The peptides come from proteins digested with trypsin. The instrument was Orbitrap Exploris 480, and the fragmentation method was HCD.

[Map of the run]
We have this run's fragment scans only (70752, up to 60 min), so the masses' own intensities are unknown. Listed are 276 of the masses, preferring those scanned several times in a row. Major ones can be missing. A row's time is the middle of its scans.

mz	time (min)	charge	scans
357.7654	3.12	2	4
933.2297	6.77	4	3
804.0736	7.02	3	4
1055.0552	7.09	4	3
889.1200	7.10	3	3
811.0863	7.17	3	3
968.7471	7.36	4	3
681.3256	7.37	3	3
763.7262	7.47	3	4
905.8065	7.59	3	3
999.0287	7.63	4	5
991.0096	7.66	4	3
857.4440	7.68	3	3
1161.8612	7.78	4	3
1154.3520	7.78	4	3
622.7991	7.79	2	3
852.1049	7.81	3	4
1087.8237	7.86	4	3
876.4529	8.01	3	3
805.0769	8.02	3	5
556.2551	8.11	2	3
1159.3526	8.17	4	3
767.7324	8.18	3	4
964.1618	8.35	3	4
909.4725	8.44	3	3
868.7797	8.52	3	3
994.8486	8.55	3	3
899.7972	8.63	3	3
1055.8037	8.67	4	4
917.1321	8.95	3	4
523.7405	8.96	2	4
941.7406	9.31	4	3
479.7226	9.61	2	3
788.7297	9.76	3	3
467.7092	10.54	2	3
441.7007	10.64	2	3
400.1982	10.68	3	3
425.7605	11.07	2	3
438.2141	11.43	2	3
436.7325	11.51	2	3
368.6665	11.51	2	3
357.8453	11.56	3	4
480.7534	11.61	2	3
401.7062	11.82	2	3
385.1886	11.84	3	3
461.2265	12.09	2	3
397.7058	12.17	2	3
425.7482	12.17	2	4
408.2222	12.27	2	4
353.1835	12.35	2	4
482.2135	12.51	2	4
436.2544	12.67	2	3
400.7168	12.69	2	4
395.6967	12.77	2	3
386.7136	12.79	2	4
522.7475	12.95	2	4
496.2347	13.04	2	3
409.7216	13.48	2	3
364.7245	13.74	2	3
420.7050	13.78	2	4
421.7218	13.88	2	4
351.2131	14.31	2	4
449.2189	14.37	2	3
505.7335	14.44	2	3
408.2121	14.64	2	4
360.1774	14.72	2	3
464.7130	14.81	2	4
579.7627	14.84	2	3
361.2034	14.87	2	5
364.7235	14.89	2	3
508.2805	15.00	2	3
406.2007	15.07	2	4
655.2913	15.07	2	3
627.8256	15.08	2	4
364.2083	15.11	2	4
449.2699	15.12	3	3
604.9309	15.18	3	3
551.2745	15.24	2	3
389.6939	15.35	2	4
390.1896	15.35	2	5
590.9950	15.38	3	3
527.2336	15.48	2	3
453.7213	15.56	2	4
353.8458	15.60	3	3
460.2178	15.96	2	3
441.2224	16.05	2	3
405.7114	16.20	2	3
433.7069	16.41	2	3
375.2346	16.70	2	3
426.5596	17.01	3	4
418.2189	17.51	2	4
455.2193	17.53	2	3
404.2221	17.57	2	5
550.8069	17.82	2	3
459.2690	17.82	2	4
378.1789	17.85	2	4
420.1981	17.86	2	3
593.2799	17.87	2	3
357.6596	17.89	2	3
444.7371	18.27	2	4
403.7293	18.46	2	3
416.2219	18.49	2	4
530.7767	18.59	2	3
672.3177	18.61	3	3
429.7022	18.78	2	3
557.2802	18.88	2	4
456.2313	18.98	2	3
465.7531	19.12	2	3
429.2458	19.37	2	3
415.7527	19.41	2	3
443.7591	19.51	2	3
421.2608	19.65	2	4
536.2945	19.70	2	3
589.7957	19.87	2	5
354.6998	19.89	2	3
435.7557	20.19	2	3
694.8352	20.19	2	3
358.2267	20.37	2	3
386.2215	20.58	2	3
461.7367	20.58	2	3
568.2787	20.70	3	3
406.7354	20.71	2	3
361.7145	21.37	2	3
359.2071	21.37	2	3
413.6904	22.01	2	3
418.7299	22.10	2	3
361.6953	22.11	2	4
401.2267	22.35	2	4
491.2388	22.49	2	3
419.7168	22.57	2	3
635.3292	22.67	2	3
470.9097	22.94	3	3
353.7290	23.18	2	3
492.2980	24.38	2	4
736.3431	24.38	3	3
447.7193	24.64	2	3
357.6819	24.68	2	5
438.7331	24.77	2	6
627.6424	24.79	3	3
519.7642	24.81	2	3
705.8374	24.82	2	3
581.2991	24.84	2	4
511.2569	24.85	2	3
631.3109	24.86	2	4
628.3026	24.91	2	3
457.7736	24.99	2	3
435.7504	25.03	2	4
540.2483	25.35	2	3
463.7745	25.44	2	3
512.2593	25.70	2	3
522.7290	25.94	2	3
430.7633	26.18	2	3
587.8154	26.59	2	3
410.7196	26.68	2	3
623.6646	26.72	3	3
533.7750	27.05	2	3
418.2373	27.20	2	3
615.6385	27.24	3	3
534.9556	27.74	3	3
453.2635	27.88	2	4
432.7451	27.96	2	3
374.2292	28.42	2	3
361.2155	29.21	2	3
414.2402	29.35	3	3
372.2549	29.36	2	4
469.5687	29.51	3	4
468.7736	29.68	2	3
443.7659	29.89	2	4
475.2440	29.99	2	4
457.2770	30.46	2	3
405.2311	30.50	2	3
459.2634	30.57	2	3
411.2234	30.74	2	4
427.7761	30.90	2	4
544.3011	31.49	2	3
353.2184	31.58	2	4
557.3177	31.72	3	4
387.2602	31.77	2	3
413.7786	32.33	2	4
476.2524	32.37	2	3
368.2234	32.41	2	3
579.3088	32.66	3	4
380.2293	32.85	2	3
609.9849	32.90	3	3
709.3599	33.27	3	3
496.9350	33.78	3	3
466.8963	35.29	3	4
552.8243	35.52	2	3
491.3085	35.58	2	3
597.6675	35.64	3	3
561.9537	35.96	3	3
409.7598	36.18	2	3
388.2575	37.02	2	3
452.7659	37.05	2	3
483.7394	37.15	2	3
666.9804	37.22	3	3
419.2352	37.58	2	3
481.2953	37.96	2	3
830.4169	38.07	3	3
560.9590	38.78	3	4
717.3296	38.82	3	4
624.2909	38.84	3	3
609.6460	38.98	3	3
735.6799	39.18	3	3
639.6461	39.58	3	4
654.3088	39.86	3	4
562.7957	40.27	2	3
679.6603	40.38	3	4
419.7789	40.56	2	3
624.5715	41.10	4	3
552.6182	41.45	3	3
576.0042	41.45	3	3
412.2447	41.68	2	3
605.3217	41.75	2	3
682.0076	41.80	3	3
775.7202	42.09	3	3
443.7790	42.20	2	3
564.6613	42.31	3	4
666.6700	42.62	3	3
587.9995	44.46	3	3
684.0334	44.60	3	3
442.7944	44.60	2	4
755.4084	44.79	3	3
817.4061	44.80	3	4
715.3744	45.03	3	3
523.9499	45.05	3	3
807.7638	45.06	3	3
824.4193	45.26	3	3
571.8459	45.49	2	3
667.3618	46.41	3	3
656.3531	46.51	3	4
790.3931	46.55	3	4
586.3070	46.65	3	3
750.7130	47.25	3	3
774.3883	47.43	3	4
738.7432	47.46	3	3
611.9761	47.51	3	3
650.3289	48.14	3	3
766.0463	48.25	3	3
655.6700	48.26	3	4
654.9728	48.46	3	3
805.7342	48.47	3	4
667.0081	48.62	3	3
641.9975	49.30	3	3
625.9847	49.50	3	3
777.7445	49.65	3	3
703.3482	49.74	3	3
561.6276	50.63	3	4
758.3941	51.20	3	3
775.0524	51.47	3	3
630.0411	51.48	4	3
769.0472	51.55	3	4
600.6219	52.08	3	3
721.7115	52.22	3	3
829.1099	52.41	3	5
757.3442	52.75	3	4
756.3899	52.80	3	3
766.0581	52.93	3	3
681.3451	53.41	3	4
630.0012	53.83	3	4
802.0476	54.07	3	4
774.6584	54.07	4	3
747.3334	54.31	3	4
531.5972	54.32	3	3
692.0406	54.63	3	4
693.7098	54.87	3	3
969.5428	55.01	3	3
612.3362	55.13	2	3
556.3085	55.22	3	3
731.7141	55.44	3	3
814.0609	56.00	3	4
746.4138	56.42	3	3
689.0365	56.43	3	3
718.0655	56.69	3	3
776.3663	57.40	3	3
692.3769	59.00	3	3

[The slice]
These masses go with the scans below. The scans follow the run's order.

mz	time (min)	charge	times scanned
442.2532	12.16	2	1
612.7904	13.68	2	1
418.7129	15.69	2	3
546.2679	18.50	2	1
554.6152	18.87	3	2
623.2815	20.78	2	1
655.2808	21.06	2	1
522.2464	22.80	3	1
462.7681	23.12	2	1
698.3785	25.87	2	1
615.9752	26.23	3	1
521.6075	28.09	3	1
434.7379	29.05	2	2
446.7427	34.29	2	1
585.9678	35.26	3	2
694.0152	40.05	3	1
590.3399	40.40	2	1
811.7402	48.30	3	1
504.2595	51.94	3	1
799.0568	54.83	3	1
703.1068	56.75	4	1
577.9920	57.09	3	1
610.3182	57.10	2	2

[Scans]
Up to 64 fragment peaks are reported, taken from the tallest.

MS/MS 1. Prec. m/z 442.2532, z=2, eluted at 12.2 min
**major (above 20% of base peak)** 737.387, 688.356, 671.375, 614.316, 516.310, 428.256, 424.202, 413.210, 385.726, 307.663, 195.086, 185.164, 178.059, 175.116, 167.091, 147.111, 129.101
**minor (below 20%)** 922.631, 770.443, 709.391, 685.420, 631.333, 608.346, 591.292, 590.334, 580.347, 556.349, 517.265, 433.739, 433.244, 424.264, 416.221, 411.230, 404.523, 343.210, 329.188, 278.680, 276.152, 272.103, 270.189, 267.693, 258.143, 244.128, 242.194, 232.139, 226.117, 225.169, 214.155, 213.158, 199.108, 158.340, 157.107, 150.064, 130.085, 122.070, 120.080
Assignments: 147.111: y1 +K, 276.152: y2 +E, 517.265: y5 +GPS, 614.316: y6 +P, 307.663: y6^2, 270.189: b2 +RI, 424.264: b4 +PG, 608.346: b6 +PS, 737.387: b7 +E, 129.101: y1-18, 130.085: y1-17, 258.143: y2-18, 709.391: y7-18, 590.334: b6-18, 242.194: a2, 580.347: a6, 433.244: precursor-18^2, 433.739: precursor-17^2
Peptide: RIPGPSEK (confidence 0.98)

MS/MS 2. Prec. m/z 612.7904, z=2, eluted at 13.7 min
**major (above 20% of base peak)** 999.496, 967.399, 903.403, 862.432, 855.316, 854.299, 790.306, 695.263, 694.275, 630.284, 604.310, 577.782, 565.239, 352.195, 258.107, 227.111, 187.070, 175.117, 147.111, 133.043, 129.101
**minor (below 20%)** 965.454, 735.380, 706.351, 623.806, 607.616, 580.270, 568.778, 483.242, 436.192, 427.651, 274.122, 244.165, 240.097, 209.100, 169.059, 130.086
Assignments: no ion series assigned
Peptide: none found

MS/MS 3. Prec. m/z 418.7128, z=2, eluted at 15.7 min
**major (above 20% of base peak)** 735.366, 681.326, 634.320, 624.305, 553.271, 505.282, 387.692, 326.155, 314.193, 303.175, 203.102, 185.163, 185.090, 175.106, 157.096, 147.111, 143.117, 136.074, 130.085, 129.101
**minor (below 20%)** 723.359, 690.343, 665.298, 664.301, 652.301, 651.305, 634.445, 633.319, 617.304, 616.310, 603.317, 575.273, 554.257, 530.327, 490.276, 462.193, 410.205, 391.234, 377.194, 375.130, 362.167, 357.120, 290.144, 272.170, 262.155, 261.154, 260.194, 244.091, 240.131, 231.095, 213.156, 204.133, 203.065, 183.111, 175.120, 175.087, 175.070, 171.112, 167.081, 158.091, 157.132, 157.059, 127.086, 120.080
Assignments: 147.111: y1 +K, 260.194: y2 +L, 391.234: y3 +M, 505.282: y4 +N, 634.320: y5 +E, 735.366: y6 +T, 203.102: b2 +TT, 129.101: y1-18, 130.085: y1-17, 616.310: y5-18, 185.090: b2-18, 175.106: a2, 357.120: internal ENM-18, 375.130: internal ENM
Peptide: TTENMLK (confidence 0.99)

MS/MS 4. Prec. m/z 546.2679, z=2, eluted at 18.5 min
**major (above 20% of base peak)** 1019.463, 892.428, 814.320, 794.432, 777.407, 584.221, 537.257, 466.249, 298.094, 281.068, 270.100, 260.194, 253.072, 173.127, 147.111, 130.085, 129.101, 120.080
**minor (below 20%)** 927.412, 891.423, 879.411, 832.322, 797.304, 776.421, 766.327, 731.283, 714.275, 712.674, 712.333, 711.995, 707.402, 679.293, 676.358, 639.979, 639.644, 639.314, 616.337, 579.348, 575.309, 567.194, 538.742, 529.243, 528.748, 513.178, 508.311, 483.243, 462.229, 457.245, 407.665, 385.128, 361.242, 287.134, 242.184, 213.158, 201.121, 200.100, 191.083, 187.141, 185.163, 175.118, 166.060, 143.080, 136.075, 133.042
Assignments: 147.111: y1 +K, 260.194: y2 +L, 361.242: y3 +T, 508.311: y4 +F, 579.348: y5 +A, 707.402: y6 +Q, 794.432: y7 +S, 466.249: y8^2 +H, 298.094: b2 +C[Carbamidomethyl]H, 385.128: b3 +S, 513.178: b4 +Q, 584.221: b5 +A, 731.283: b6 +F, 832.322: b7 +T, 129.101: y1-18, 130.085: y1-17, 242.184: y2-18, 776.421: y7-18, 777.407: y7-17, 457.245: y8-18^2, 567.194: b5-17, 814.320: b7-18, 407.665: b7-18^2, 927.412: b8-18, 133.042: a1, 270.100: a2, 537.257: precursor-18^2, 200.100: internal QA, 287.134: internal SQA, 120.080: imm. F
Peptide: C[Carbamidomethyl]HSQAFTLK (confidence 0.99)

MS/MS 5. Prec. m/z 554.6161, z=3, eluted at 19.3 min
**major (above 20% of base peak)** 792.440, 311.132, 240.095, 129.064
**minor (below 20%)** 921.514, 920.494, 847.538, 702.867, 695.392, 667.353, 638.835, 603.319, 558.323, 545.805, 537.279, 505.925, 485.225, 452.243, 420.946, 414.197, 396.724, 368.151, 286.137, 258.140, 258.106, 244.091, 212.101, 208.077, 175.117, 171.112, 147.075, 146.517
Assignments: 175.117: y1 +R, 558.323: y5, 695.392: y6 +H, 792.440: y7 +P, 396.724: y7^2, 920.494: y8 +Q, 545.805: y10^2 +GL, 603.319: y11^2 +D, 638.835: y12^2 +A, 667.353: y13^2 +G, 702.867: y14^2 +A, 258.106: b2 +EQ, 452.243: y8-17^2, 240.095: b2-18, 311.132: b3-18, 368.151: b4-18, 129.064: internal AG, 171.112: internal GL, 244.091: internal GAD, 286.137: internal DGL, 414.197: internal DGLQ
Peptide: EQAGADGLQPHQALAR (confidence 0.99)

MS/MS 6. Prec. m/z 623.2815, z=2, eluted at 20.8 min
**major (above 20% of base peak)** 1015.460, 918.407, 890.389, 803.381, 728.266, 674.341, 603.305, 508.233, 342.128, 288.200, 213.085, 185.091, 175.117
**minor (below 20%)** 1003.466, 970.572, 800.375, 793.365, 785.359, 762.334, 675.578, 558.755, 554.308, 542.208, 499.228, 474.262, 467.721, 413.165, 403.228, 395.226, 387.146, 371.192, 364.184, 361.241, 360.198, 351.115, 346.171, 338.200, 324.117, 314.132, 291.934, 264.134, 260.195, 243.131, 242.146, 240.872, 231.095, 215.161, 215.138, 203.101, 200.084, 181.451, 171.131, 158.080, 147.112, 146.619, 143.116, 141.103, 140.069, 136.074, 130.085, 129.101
Assignments: 175.117: y1 +R, 288.200: y2 +I, 403.228: y3 +D, 474.262: y4 +A, 603.305: y5 +E, 674.341: y6 +A, 803.381: y7 +E, 918.407: y8 +D, 1015.460: y9 +P, 508.233: y9^2, 558.755: y10^2 +T, 231.095: b2 +ET, 499.228: y9-18^2, 213.085: b2-18, 203.101: a2, 314.132: internal TPD, 324.117: internal PDE-18, 342.128: internal PDE, 387.146: internal AEAD, 413.165: internal PDEA, 542.208: internal PDEAE
Peptide: ETPDEAEADIR (confidence 0.99)

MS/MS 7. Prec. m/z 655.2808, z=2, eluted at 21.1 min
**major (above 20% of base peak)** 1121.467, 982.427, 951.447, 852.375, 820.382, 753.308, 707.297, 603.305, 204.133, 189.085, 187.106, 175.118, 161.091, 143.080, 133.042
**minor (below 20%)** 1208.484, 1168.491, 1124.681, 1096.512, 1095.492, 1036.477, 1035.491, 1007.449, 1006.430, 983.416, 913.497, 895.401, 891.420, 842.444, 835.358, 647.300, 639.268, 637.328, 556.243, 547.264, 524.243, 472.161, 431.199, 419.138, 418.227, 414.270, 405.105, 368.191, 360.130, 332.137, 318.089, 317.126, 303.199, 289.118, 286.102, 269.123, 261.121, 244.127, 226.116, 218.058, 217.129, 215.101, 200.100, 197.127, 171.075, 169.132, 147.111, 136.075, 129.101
Assignments: 147.111: y1 +K, 204.133: y2 +G, 303.199: y3 +V, 418.227: y4 +D, 547.264: y5 +E, 707.297: y6 +C[Carbamidomethyl], 820.382: y7 +L, 891.420: y8 +A, 1006.430: y9 +D, 1121.467: y10 +D, 1208.484: y11 +S, 189.085: b2 +TS, 419.138: b4 +DD, 129.101: y1-18, 187.106: y2-17, 171.075: b2-18, 286.102: b3-18, 472.161: b5-18, 161.091: a2, 318.089: internal SDD, 405.105: internal C[Carbamidomethyl]ED, 133.042: imm. C(cam)
Peptide: TSDDALC[Carbamidomethyl]EDVGK (confidence 0.99)

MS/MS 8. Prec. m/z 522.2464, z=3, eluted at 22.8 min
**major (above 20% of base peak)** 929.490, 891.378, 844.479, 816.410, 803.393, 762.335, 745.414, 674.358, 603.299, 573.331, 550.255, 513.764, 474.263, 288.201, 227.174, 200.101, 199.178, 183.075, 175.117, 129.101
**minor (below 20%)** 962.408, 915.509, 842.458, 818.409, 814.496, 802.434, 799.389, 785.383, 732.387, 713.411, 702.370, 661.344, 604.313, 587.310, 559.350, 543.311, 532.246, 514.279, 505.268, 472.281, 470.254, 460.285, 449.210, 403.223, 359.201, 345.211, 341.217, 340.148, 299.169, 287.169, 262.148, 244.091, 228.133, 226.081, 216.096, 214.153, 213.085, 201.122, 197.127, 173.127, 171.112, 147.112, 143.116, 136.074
Relative to scan 6, this peptide measures about 319.17 Da heavier. The peaks in common include that scan's y1, y2, y3, y4, y5 and y7. Shifted by that mass: scan 6's b2 to 550.255 (b4 here).
Assignments: 175.117: y1 +R, 288.201: y2 +I, 403.223: y3 +D, 474.263: y4 +A, 603.299: y5 +E, 803.393: y7 +EA, 449.210: b3 +RYE, 550.255: b4 +T, 762.335: b6 +PD, 891.378: b7 +E, 962.408: b8 +A, 785.383: y7-18, 532.246: b4-18, 136.074: imm. Y
Peptide: RYETPDEAEADIR (confidence 0.99)
Another precursor seems to contribute: AQVADVVVSR, 2+, precursor 522.30. Ions: 200.101: b2, 262.148: y2, 299.169: b3, 460.285: y4, 559.350: y5, 745.414: y7, 844.479: y8

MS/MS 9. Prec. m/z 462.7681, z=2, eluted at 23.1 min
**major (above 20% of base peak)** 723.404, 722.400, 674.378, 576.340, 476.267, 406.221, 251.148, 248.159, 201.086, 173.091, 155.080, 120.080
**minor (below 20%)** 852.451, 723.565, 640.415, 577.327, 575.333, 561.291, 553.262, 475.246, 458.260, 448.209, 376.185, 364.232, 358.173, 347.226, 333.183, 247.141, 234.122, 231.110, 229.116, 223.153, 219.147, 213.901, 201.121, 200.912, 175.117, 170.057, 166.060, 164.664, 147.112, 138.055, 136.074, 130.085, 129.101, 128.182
Assignments: 175.117: y1 +R, 333.183: y3 +AS, 448.209: y4 +D, 561.291: y5 +L, 674.378: y6 +L, 406.221: y7^2 +H, 251.148: b2 +IH, 364.232: b3 +L, 223.153: a2
Peptide: IHLLDASR (confidence 0.99)

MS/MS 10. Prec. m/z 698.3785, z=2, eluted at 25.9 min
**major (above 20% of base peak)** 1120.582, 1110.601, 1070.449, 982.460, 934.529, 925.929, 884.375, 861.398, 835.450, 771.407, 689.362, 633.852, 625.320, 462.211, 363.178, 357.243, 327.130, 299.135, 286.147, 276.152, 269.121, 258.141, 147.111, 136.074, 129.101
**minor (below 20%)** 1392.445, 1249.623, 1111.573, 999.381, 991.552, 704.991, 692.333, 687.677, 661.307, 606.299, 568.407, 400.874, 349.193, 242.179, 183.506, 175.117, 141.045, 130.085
Assignments: 147.111: y1 +K, 276.152: y2 +E, 462.211: y4 +GE, 771.407: y7 +PLV, 1110.601: y10 +PLE, 633.852: y11^2 +R, 286.147: b2 +ER, 625.320: b5 +PLE, 835.450: b7 +PL, 934.529: b8 +V, 991.552: b9 +G, 1120.582: b10 +E, 1249.623: b11 +E, 129.101: y1-18, 130.085: y1-17, 258.141: y2-18, 269.121: b2-17, 689.362: precursor-18^2
Peptide: ERPLEPLVGEEK (confidence 0.99)

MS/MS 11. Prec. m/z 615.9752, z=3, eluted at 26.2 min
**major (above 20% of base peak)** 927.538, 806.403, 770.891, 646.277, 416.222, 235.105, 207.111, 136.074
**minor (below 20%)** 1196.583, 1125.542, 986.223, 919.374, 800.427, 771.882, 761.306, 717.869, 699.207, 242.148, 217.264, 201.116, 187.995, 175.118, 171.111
Assignments: 175.118: y1 +R, 416.222: y4 +PSG, 646.277: y6 +DD, 761.306: y7 +D, 919.374: y9 +AS, 770.891: y15^2, 806.403: y16^2 +A, 235.105: b2 +AY, 927.538: b9, 207.111: a2, 171.111: internal VA, 136.074: imm. Y
Peptide: AYAGVRPLVASDDDPSGR (confidence 0.90)

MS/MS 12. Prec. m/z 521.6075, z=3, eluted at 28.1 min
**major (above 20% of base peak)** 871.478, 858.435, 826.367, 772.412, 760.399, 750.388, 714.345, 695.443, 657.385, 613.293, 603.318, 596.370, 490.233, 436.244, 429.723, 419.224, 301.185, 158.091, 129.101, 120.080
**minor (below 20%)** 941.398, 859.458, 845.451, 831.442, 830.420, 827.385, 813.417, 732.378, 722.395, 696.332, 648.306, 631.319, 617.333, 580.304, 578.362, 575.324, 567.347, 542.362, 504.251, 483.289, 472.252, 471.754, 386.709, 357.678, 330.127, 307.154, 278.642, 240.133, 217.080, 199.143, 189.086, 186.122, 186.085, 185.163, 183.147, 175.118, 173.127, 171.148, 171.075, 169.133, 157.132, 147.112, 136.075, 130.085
Assignments: 147.112: y1 +K, 419.224: y5, 278.642: y6^2 +H, 613.293: y7 +G, 307.154: y7^2, 714.345: y8 +T, 357.678: y8^2, 813.417: y9 +V, 490.233: b4, 603.318: b5 +L, 750.388: b6 +F, 129.101: y1-18, 130.085: y1-17, 186.122: y2-18, 696.332: y8-18, 732.378: b6-18, 831.442: b7-18, 575.324: a5, 722.395: a6, 186.085: internal GAG, 120.080: imm. F
Peptide: RGEFLFVTGHSGAGK (confidence 0.99)

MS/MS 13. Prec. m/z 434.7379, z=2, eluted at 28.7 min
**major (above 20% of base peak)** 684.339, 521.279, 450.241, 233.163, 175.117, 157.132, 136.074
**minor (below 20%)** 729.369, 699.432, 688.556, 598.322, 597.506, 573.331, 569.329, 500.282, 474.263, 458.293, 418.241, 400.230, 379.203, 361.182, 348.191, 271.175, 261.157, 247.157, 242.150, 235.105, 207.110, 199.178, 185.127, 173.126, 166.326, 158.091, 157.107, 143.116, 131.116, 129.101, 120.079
Assignments: 175.117: y1 +R, 379.203: y3 +GF, 450.241: y4 +A, 521.279: y5 +A, 684.339: y6 +Y, 185.127: b2 +AL, 348.191: b3 +Y, 157.107: y1-18, 158.091: y1-17, 157.132: a2, 207.110: internal YA-28, 235.105: internal YA, 120.079: imm. F, 136.074: imm. Y
Peptide: ALYAAGFR (confidence 0.99)

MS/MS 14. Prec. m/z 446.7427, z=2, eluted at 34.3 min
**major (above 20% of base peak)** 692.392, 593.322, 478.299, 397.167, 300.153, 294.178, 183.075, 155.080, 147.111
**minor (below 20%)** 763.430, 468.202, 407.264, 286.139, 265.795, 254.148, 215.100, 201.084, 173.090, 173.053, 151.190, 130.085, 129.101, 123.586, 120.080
Assignments: 147.111: y1 +K, 294.178: y2 +F, 407.264: y3 +L, 478.299: y4 +A, 593.322: y5 +D, 692.392: y6 +V, 763.430: y7 +A, 201.084: b2 +EA, 300.153: b3 +V, 129.101: y1-18, 130.085: y1-17, 183.075: b2-18, 397.167: b4-18, 468.202: b5-18, 173.090: a2, 215.100: internal VD, 286.139: internal AVD, 120.080: imm. F
Peptide: EAVDALFK (confidence 0.99)

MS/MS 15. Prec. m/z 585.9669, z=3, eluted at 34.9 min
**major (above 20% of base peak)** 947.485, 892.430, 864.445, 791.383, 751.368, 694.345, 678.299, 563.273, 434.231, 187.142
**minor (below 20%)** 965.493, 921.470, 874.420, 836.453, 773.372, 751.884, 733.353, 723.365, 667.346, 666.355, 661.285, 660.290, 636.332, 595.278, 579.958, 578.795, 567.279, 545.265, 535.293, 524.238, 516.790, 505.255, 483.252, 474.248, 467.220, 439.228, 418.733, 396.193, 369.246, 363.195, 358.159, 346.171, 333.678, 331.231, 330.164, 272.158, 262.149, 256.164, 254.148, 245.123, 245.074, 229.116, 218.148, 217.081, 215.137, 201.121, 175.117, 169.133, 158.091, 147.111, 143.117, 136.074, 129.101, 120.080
Assignments: 175.117: y1 +R, 262.149: y2 +S, 363.195: y3 +T, 434.231: y4 +A, 563.273: y5 +E, 678.299: y6 +D, 791.383: y7 +L, 396.193: y7^2, 892.430: y8 +T, 217.081: b2 +TD, 330.164: b3 +I, 467.220: b4 +H, 524.238: b5 +G, 595.278: b6 +A, 694.345: b7 +V, 751.368: b8 +G, 864.445: b9 +I, 965.493: b10 +T, 483.252: b10^2, 158.091: y1-17, 245.123: y2-17, 346.171: y3-17, 545.265: y5-18, 660.290: y6-18, 773.372: y7-18, 874.420: y8-18, 636.332: y13-18^2, 733.353: b8-18, 947.485: b10-18, 474.248: b10-18^2, 439.228: a4, 567.279: a6, 666.355: a7, 836.453: a9, 579.958: precursor-18^3, 187.142: internal IT-28, 201.121: internal DI-28, 215.137: internal IT, 229.116: internal DI, 245.074: internal DE, 254.148: internal GIT-18, 272.158: internal GIT, 358.159: internal LDE
Peptide: TDIHGAVGITLDEATSR (confidence 0.99)

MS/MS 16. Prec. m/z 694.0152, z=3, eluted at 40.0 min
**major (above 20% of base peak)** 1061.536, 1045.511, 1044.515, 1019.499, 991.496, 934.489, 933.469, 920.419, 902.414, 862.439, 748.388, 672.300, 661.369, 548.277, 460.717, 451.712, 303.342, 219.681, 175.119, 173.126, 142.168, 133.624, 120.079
Assignments: 175.119: y1 +R, 548.277: y4 +EML, 661.369: y5 +I, 748.388: y6 +S, 862.439: y7 +N, 933.469: y8 +A, 1061.536: y9 +Q, 672.300: b6, 920.419: b8 +FT, 460.717: b8^2, 1019.499: b9 +V, 1044.515: y9-17, 902.414: b8-18, 451.712: b8-18^2, 991.496: a9, 120.079: imm. F, 1045.511: y9-17 isotope
Peptide: MTRPGEFTVQANSIEMLR (confidence 0.90)

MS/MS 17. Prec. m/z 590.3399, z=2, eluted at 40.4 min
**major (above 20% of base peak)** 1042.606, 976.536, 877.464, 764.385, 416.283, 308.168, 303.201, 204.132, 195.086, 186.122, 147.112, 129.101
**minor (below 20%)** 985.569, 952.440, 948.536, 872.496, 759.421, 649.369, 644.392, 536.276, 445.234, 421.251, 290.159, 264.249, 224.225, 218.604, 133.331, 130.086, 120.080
Assignments: no ion series assigned
Peptide: not identified

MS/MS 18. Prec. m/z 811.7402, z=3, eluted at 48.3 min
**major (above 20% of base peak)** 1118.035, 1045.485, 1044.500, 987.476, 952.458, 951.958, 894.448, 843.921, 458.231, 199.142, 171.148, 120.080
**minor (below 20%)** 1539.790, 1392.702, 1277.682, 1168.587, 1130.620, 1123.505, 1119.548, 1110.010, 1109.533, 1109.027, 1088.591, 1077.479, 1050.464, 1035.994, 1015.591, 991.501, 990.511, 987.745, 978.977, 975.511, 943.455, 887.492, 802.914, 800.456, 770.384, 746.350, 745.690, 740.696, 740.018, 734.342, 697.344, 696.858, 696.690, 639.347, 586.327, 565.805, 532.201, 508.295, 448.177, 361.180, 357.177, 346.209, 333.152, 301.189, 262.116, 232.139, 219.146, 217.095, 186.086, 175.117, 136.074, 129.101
Assignments: 175.117: y1 +R, 232.139: y2 +G, 361.180: y3 +E, 458.231: y4 +P, 586.327: y5 +K, 800.456: y7 +TL, 887.492: y8 +S, 1015.591: y9 +K, 508.295: y9^2, 1130.620: y10 +D, 565.805: y10^2, 1277.682: y11 +F, 639.347: y11^2, 1392.702: y12 +D, 696.858: y12^2, 1539.790: y13 +F, 770.384: y13^2, 843.921: y14^2 +F, 894.448: y15^2 +T, 951.958: y16^2 +D, 987.476: y17^2 +A, 1044.500: y18^2 +N, 1118.035: y19^2 +F, 745.690: y19^3, 199.142: b2 +VV, 346.209: b3 +F, 943.455: y16-17^2, 978.977: y17-17^2, 1035.994: y18-17^2, 1109.027: y19-18^2, 1109.533: y19-17^2, 171.148: a2, 186.086: internal NA, 262.116: internal FN, 333.152: internal FNA, 448.177: internal FNAD, 120.080: imm. F, 952.458: y16^2 isotope
Peptide: VVFNADTFFDFDKSTLKPEGR (confidence 0.99)

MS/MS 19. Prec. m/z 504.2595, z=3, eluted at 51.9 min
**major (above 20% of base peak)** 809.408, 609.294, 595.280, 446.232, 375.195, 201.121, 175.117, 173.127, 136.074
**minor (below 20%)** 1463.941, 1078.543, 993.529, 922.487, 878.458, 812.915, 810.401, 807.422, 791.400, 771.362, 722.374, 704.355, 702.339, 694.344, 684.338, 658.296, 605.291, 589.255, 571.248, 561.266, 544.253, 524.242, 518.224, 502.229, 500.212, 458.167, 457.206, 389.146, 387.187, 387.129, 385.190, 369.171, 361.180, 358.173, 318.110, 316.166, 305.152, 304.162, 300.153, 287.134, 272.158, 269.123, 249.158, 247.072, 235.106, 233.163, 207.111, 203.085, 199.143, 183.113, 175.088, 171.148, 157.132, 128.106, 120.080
Assignments: 175.117: y1 +R, 304.162: y2 +E, 375.195: y3 +A, 446.232: y4 +A, 609.294: y5 +Y, 305.152: y5^2, 722.374: y6 +L, 809.408: y7 +S, 922.487: y8 +L, 993.529: y9 +A, 201.121: b2 +SI, 272.158: b3 +A, 387.187: b4 +D, 518.224: b5 +M, 589.255: b6 +A, 702.339: b7 +L, 287.134: y2-17, 358.173: y3-17, 791.400: y7-18, 183.113: b2-18, 369.171: b4-18, 500.212: b5-18, 571.248: b6-18, 684.338: b7-18, 771.362: b8-18, 173.127: a2, 561.266: a6, 175.088: internal MA-28, 203.085: internal MA, 207.111: internal YA-28, 235.106: internal YA, 247.072: internal DM, 300.153: internal IAD, 316.166: internal MAL, 318.110: internal ADM, 389.146: internal ADMA, 136.074: imm. Y
Peptide: SIADMALSLYAAER (confidence 0.99)

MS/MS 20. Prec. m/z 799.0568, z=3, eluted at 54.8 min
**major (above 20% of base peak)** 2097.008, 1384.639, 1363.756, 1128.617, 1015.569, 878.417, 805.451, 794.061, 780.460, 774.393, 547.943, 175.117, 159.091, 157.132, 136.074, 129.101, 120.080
Assignments: no ion series assigned
Peptide: unidentified

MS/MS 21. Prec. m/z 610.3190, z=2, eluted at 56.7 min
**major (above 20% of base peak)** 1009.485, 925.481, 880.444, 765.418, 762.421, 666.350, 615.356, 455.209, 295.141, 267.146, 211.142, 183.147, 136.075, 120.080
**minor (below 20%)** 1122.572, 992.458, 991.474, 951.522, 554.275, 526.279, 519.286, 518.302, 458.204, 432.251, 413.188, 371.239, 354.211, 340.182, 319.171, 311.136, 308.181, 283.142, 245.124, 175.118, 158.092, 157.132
Assignments: 175.118: y1 +R, 371.239: y3 +PV, 518.302: y4 +F, 615.356: y5 +P, 308.181: y5^2, 762.421: y6 +F, 925.481: y7 +Y, 295.141: b2 +FF, 458.204: b3 +Y, 158.092: y1-17, 354.211: y3-17, 267.146: a2, 245.124: internal FP, 283.142: internal FY-28, 311.136: internal FY, 120.080: imm. F, 136.075: imm. Y
Peptide: FFYFPFPVR (confidence 0.99)

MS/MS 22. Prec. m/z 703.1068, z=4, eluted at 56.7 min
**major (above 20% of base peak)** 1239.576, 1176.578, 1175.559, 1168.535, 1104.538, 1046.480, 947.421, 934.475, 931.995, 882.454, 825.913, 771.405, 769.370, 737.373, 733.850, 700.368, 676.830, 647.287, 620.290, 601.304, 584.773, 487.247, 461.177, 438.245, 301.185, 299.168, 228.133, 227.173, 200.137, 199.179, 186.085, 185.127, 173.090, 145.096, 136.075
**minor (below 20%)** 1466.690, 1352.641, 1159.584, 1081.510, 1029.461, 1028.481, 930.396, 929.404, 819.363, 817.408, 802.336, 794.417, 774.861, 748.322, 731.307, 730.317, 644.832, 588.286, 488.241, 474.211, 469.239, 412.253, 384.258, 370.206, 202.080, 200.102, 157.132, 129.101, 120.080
Assignments: 301.185: y3 +GPK, 438.245: y4 +H, 601.304: y5 +Y, 700.368: y6 +V, 771.405: y7 +A, 934.475: y8 +Y, 1081.510: y9 +M[Oxidation], 1168.535: y10 +S, 584.773: y10^2, 1239.576: y11 +A, 620.290: y11^2, 1352.641: y12 +I, 676.830: y12^2, 1466.690: y13 +N, 733.850: y13^2, 769.370: y14^2 +A, 825.913: y15^2 +L, 882.454: y16^2 +L, 931.995: y17^2 +V, 173.090: b2 +AT, 487.247: b5 +SNI, 647.287: b6 +C[Carbamidomethyl], 748.322: b7 +T, 819.363: b8 +A, 947.421: b9 +Q, 1046.480: b10 +V, 1159.584: b11 +L, 129.101: y1-18, 1104.538: y10-64, 644.832: y12-64^2, 737.373: y14-64^2, 817.408: y15-17^2, 469.239: b5-18, 730.317: b7-18, 731.307: b7-17, 802.336: b8-17, 929.404: b9-18, 930.396: b9-17, 1028.481: b10-18, 1029.461: b10-17, 145.096: a2, 157.132: internal LA-28, 185.127: internal LA, 186.085: internal AN, 199.179: internal LL-28, 200.102: internal AQ, 200.137: internal NI-28, 202.080: internal SN, 227.173: internal LL, 228.133: internal NI, 299.168: internal AQV, 370.206: internal ANIA, 412.253: internal AQVL, 461.177: internal C[Carbamidomethyl]TAQ, 136.075: imm. Y
Peptide: ATSNIC[Carbamidomethyl]TAQVLLANIASM[Oxidation]YAVYHGPK (confidence 0.99)

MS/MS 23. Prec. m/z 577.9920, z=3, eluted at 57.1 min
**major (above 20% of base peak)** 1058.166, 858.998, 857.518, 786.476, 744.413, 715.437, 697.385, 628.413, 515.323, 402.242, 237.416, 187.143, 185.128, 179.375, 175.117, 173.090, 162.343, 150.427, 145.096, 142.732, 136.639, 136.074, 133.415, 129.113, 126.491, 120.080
Assignments: 175.117: y1 +R, 402.242: y4 +GGL, 515.323: y5 +I, 628.413: y6 +L, 715.437: y7 +S, 786.476: y8 +A, 857.518: y9 +A, 185.128: b2 +IA, 744.413: b8, 120.080: imm. F, 129.113: imm. R
Peptide: IAFIGAGNMAASLIGGLR (confidence 0.99)

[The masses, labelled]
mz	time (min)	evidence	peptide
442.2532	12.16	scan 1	RIPGPSEK
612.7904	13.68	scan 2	no label
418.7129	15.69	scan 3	TTENMLK
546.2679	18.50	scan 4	C[Carbamidomethyl]HSQAFTLK
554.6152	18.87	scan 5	EQAGADGLQPHQALAR
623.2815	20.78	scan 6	ETPDEAEADIR
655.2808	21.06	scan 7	TSDDALC[Carbamidomethyl]EDVGK
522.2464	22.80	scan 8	RYETPDEAEADIR
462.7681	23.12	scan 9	IHLLDASR
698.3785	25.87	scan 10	ERPLEPLVGEEK
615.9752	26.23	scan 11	AYAGVRPLVASDDDPSGR
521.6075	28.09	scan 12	RGEFLFVTGHSGAGK
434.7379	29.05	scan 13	ALYAAGFR
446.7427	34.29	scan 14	EAVDALFK
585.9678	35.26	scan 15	TDIHGAVGITLDEATSR
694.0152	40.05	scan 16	MTRPGEFTVQANSIEMLR
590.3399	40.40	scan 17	no label
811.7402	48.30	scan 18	VVFNADTFFDFDKSTLKPEGR
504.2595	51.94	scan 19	SIADMALSLYAAER
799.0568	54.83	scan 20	no label
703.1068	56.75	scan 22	ATSNIC[Carbamidomethyl]TAQVLLANIASM[Oxidation]YAVYHGPK
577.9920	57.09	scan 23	IAFIGAGNMAASLIGGLR
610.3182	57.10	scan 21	FFYFPFPVR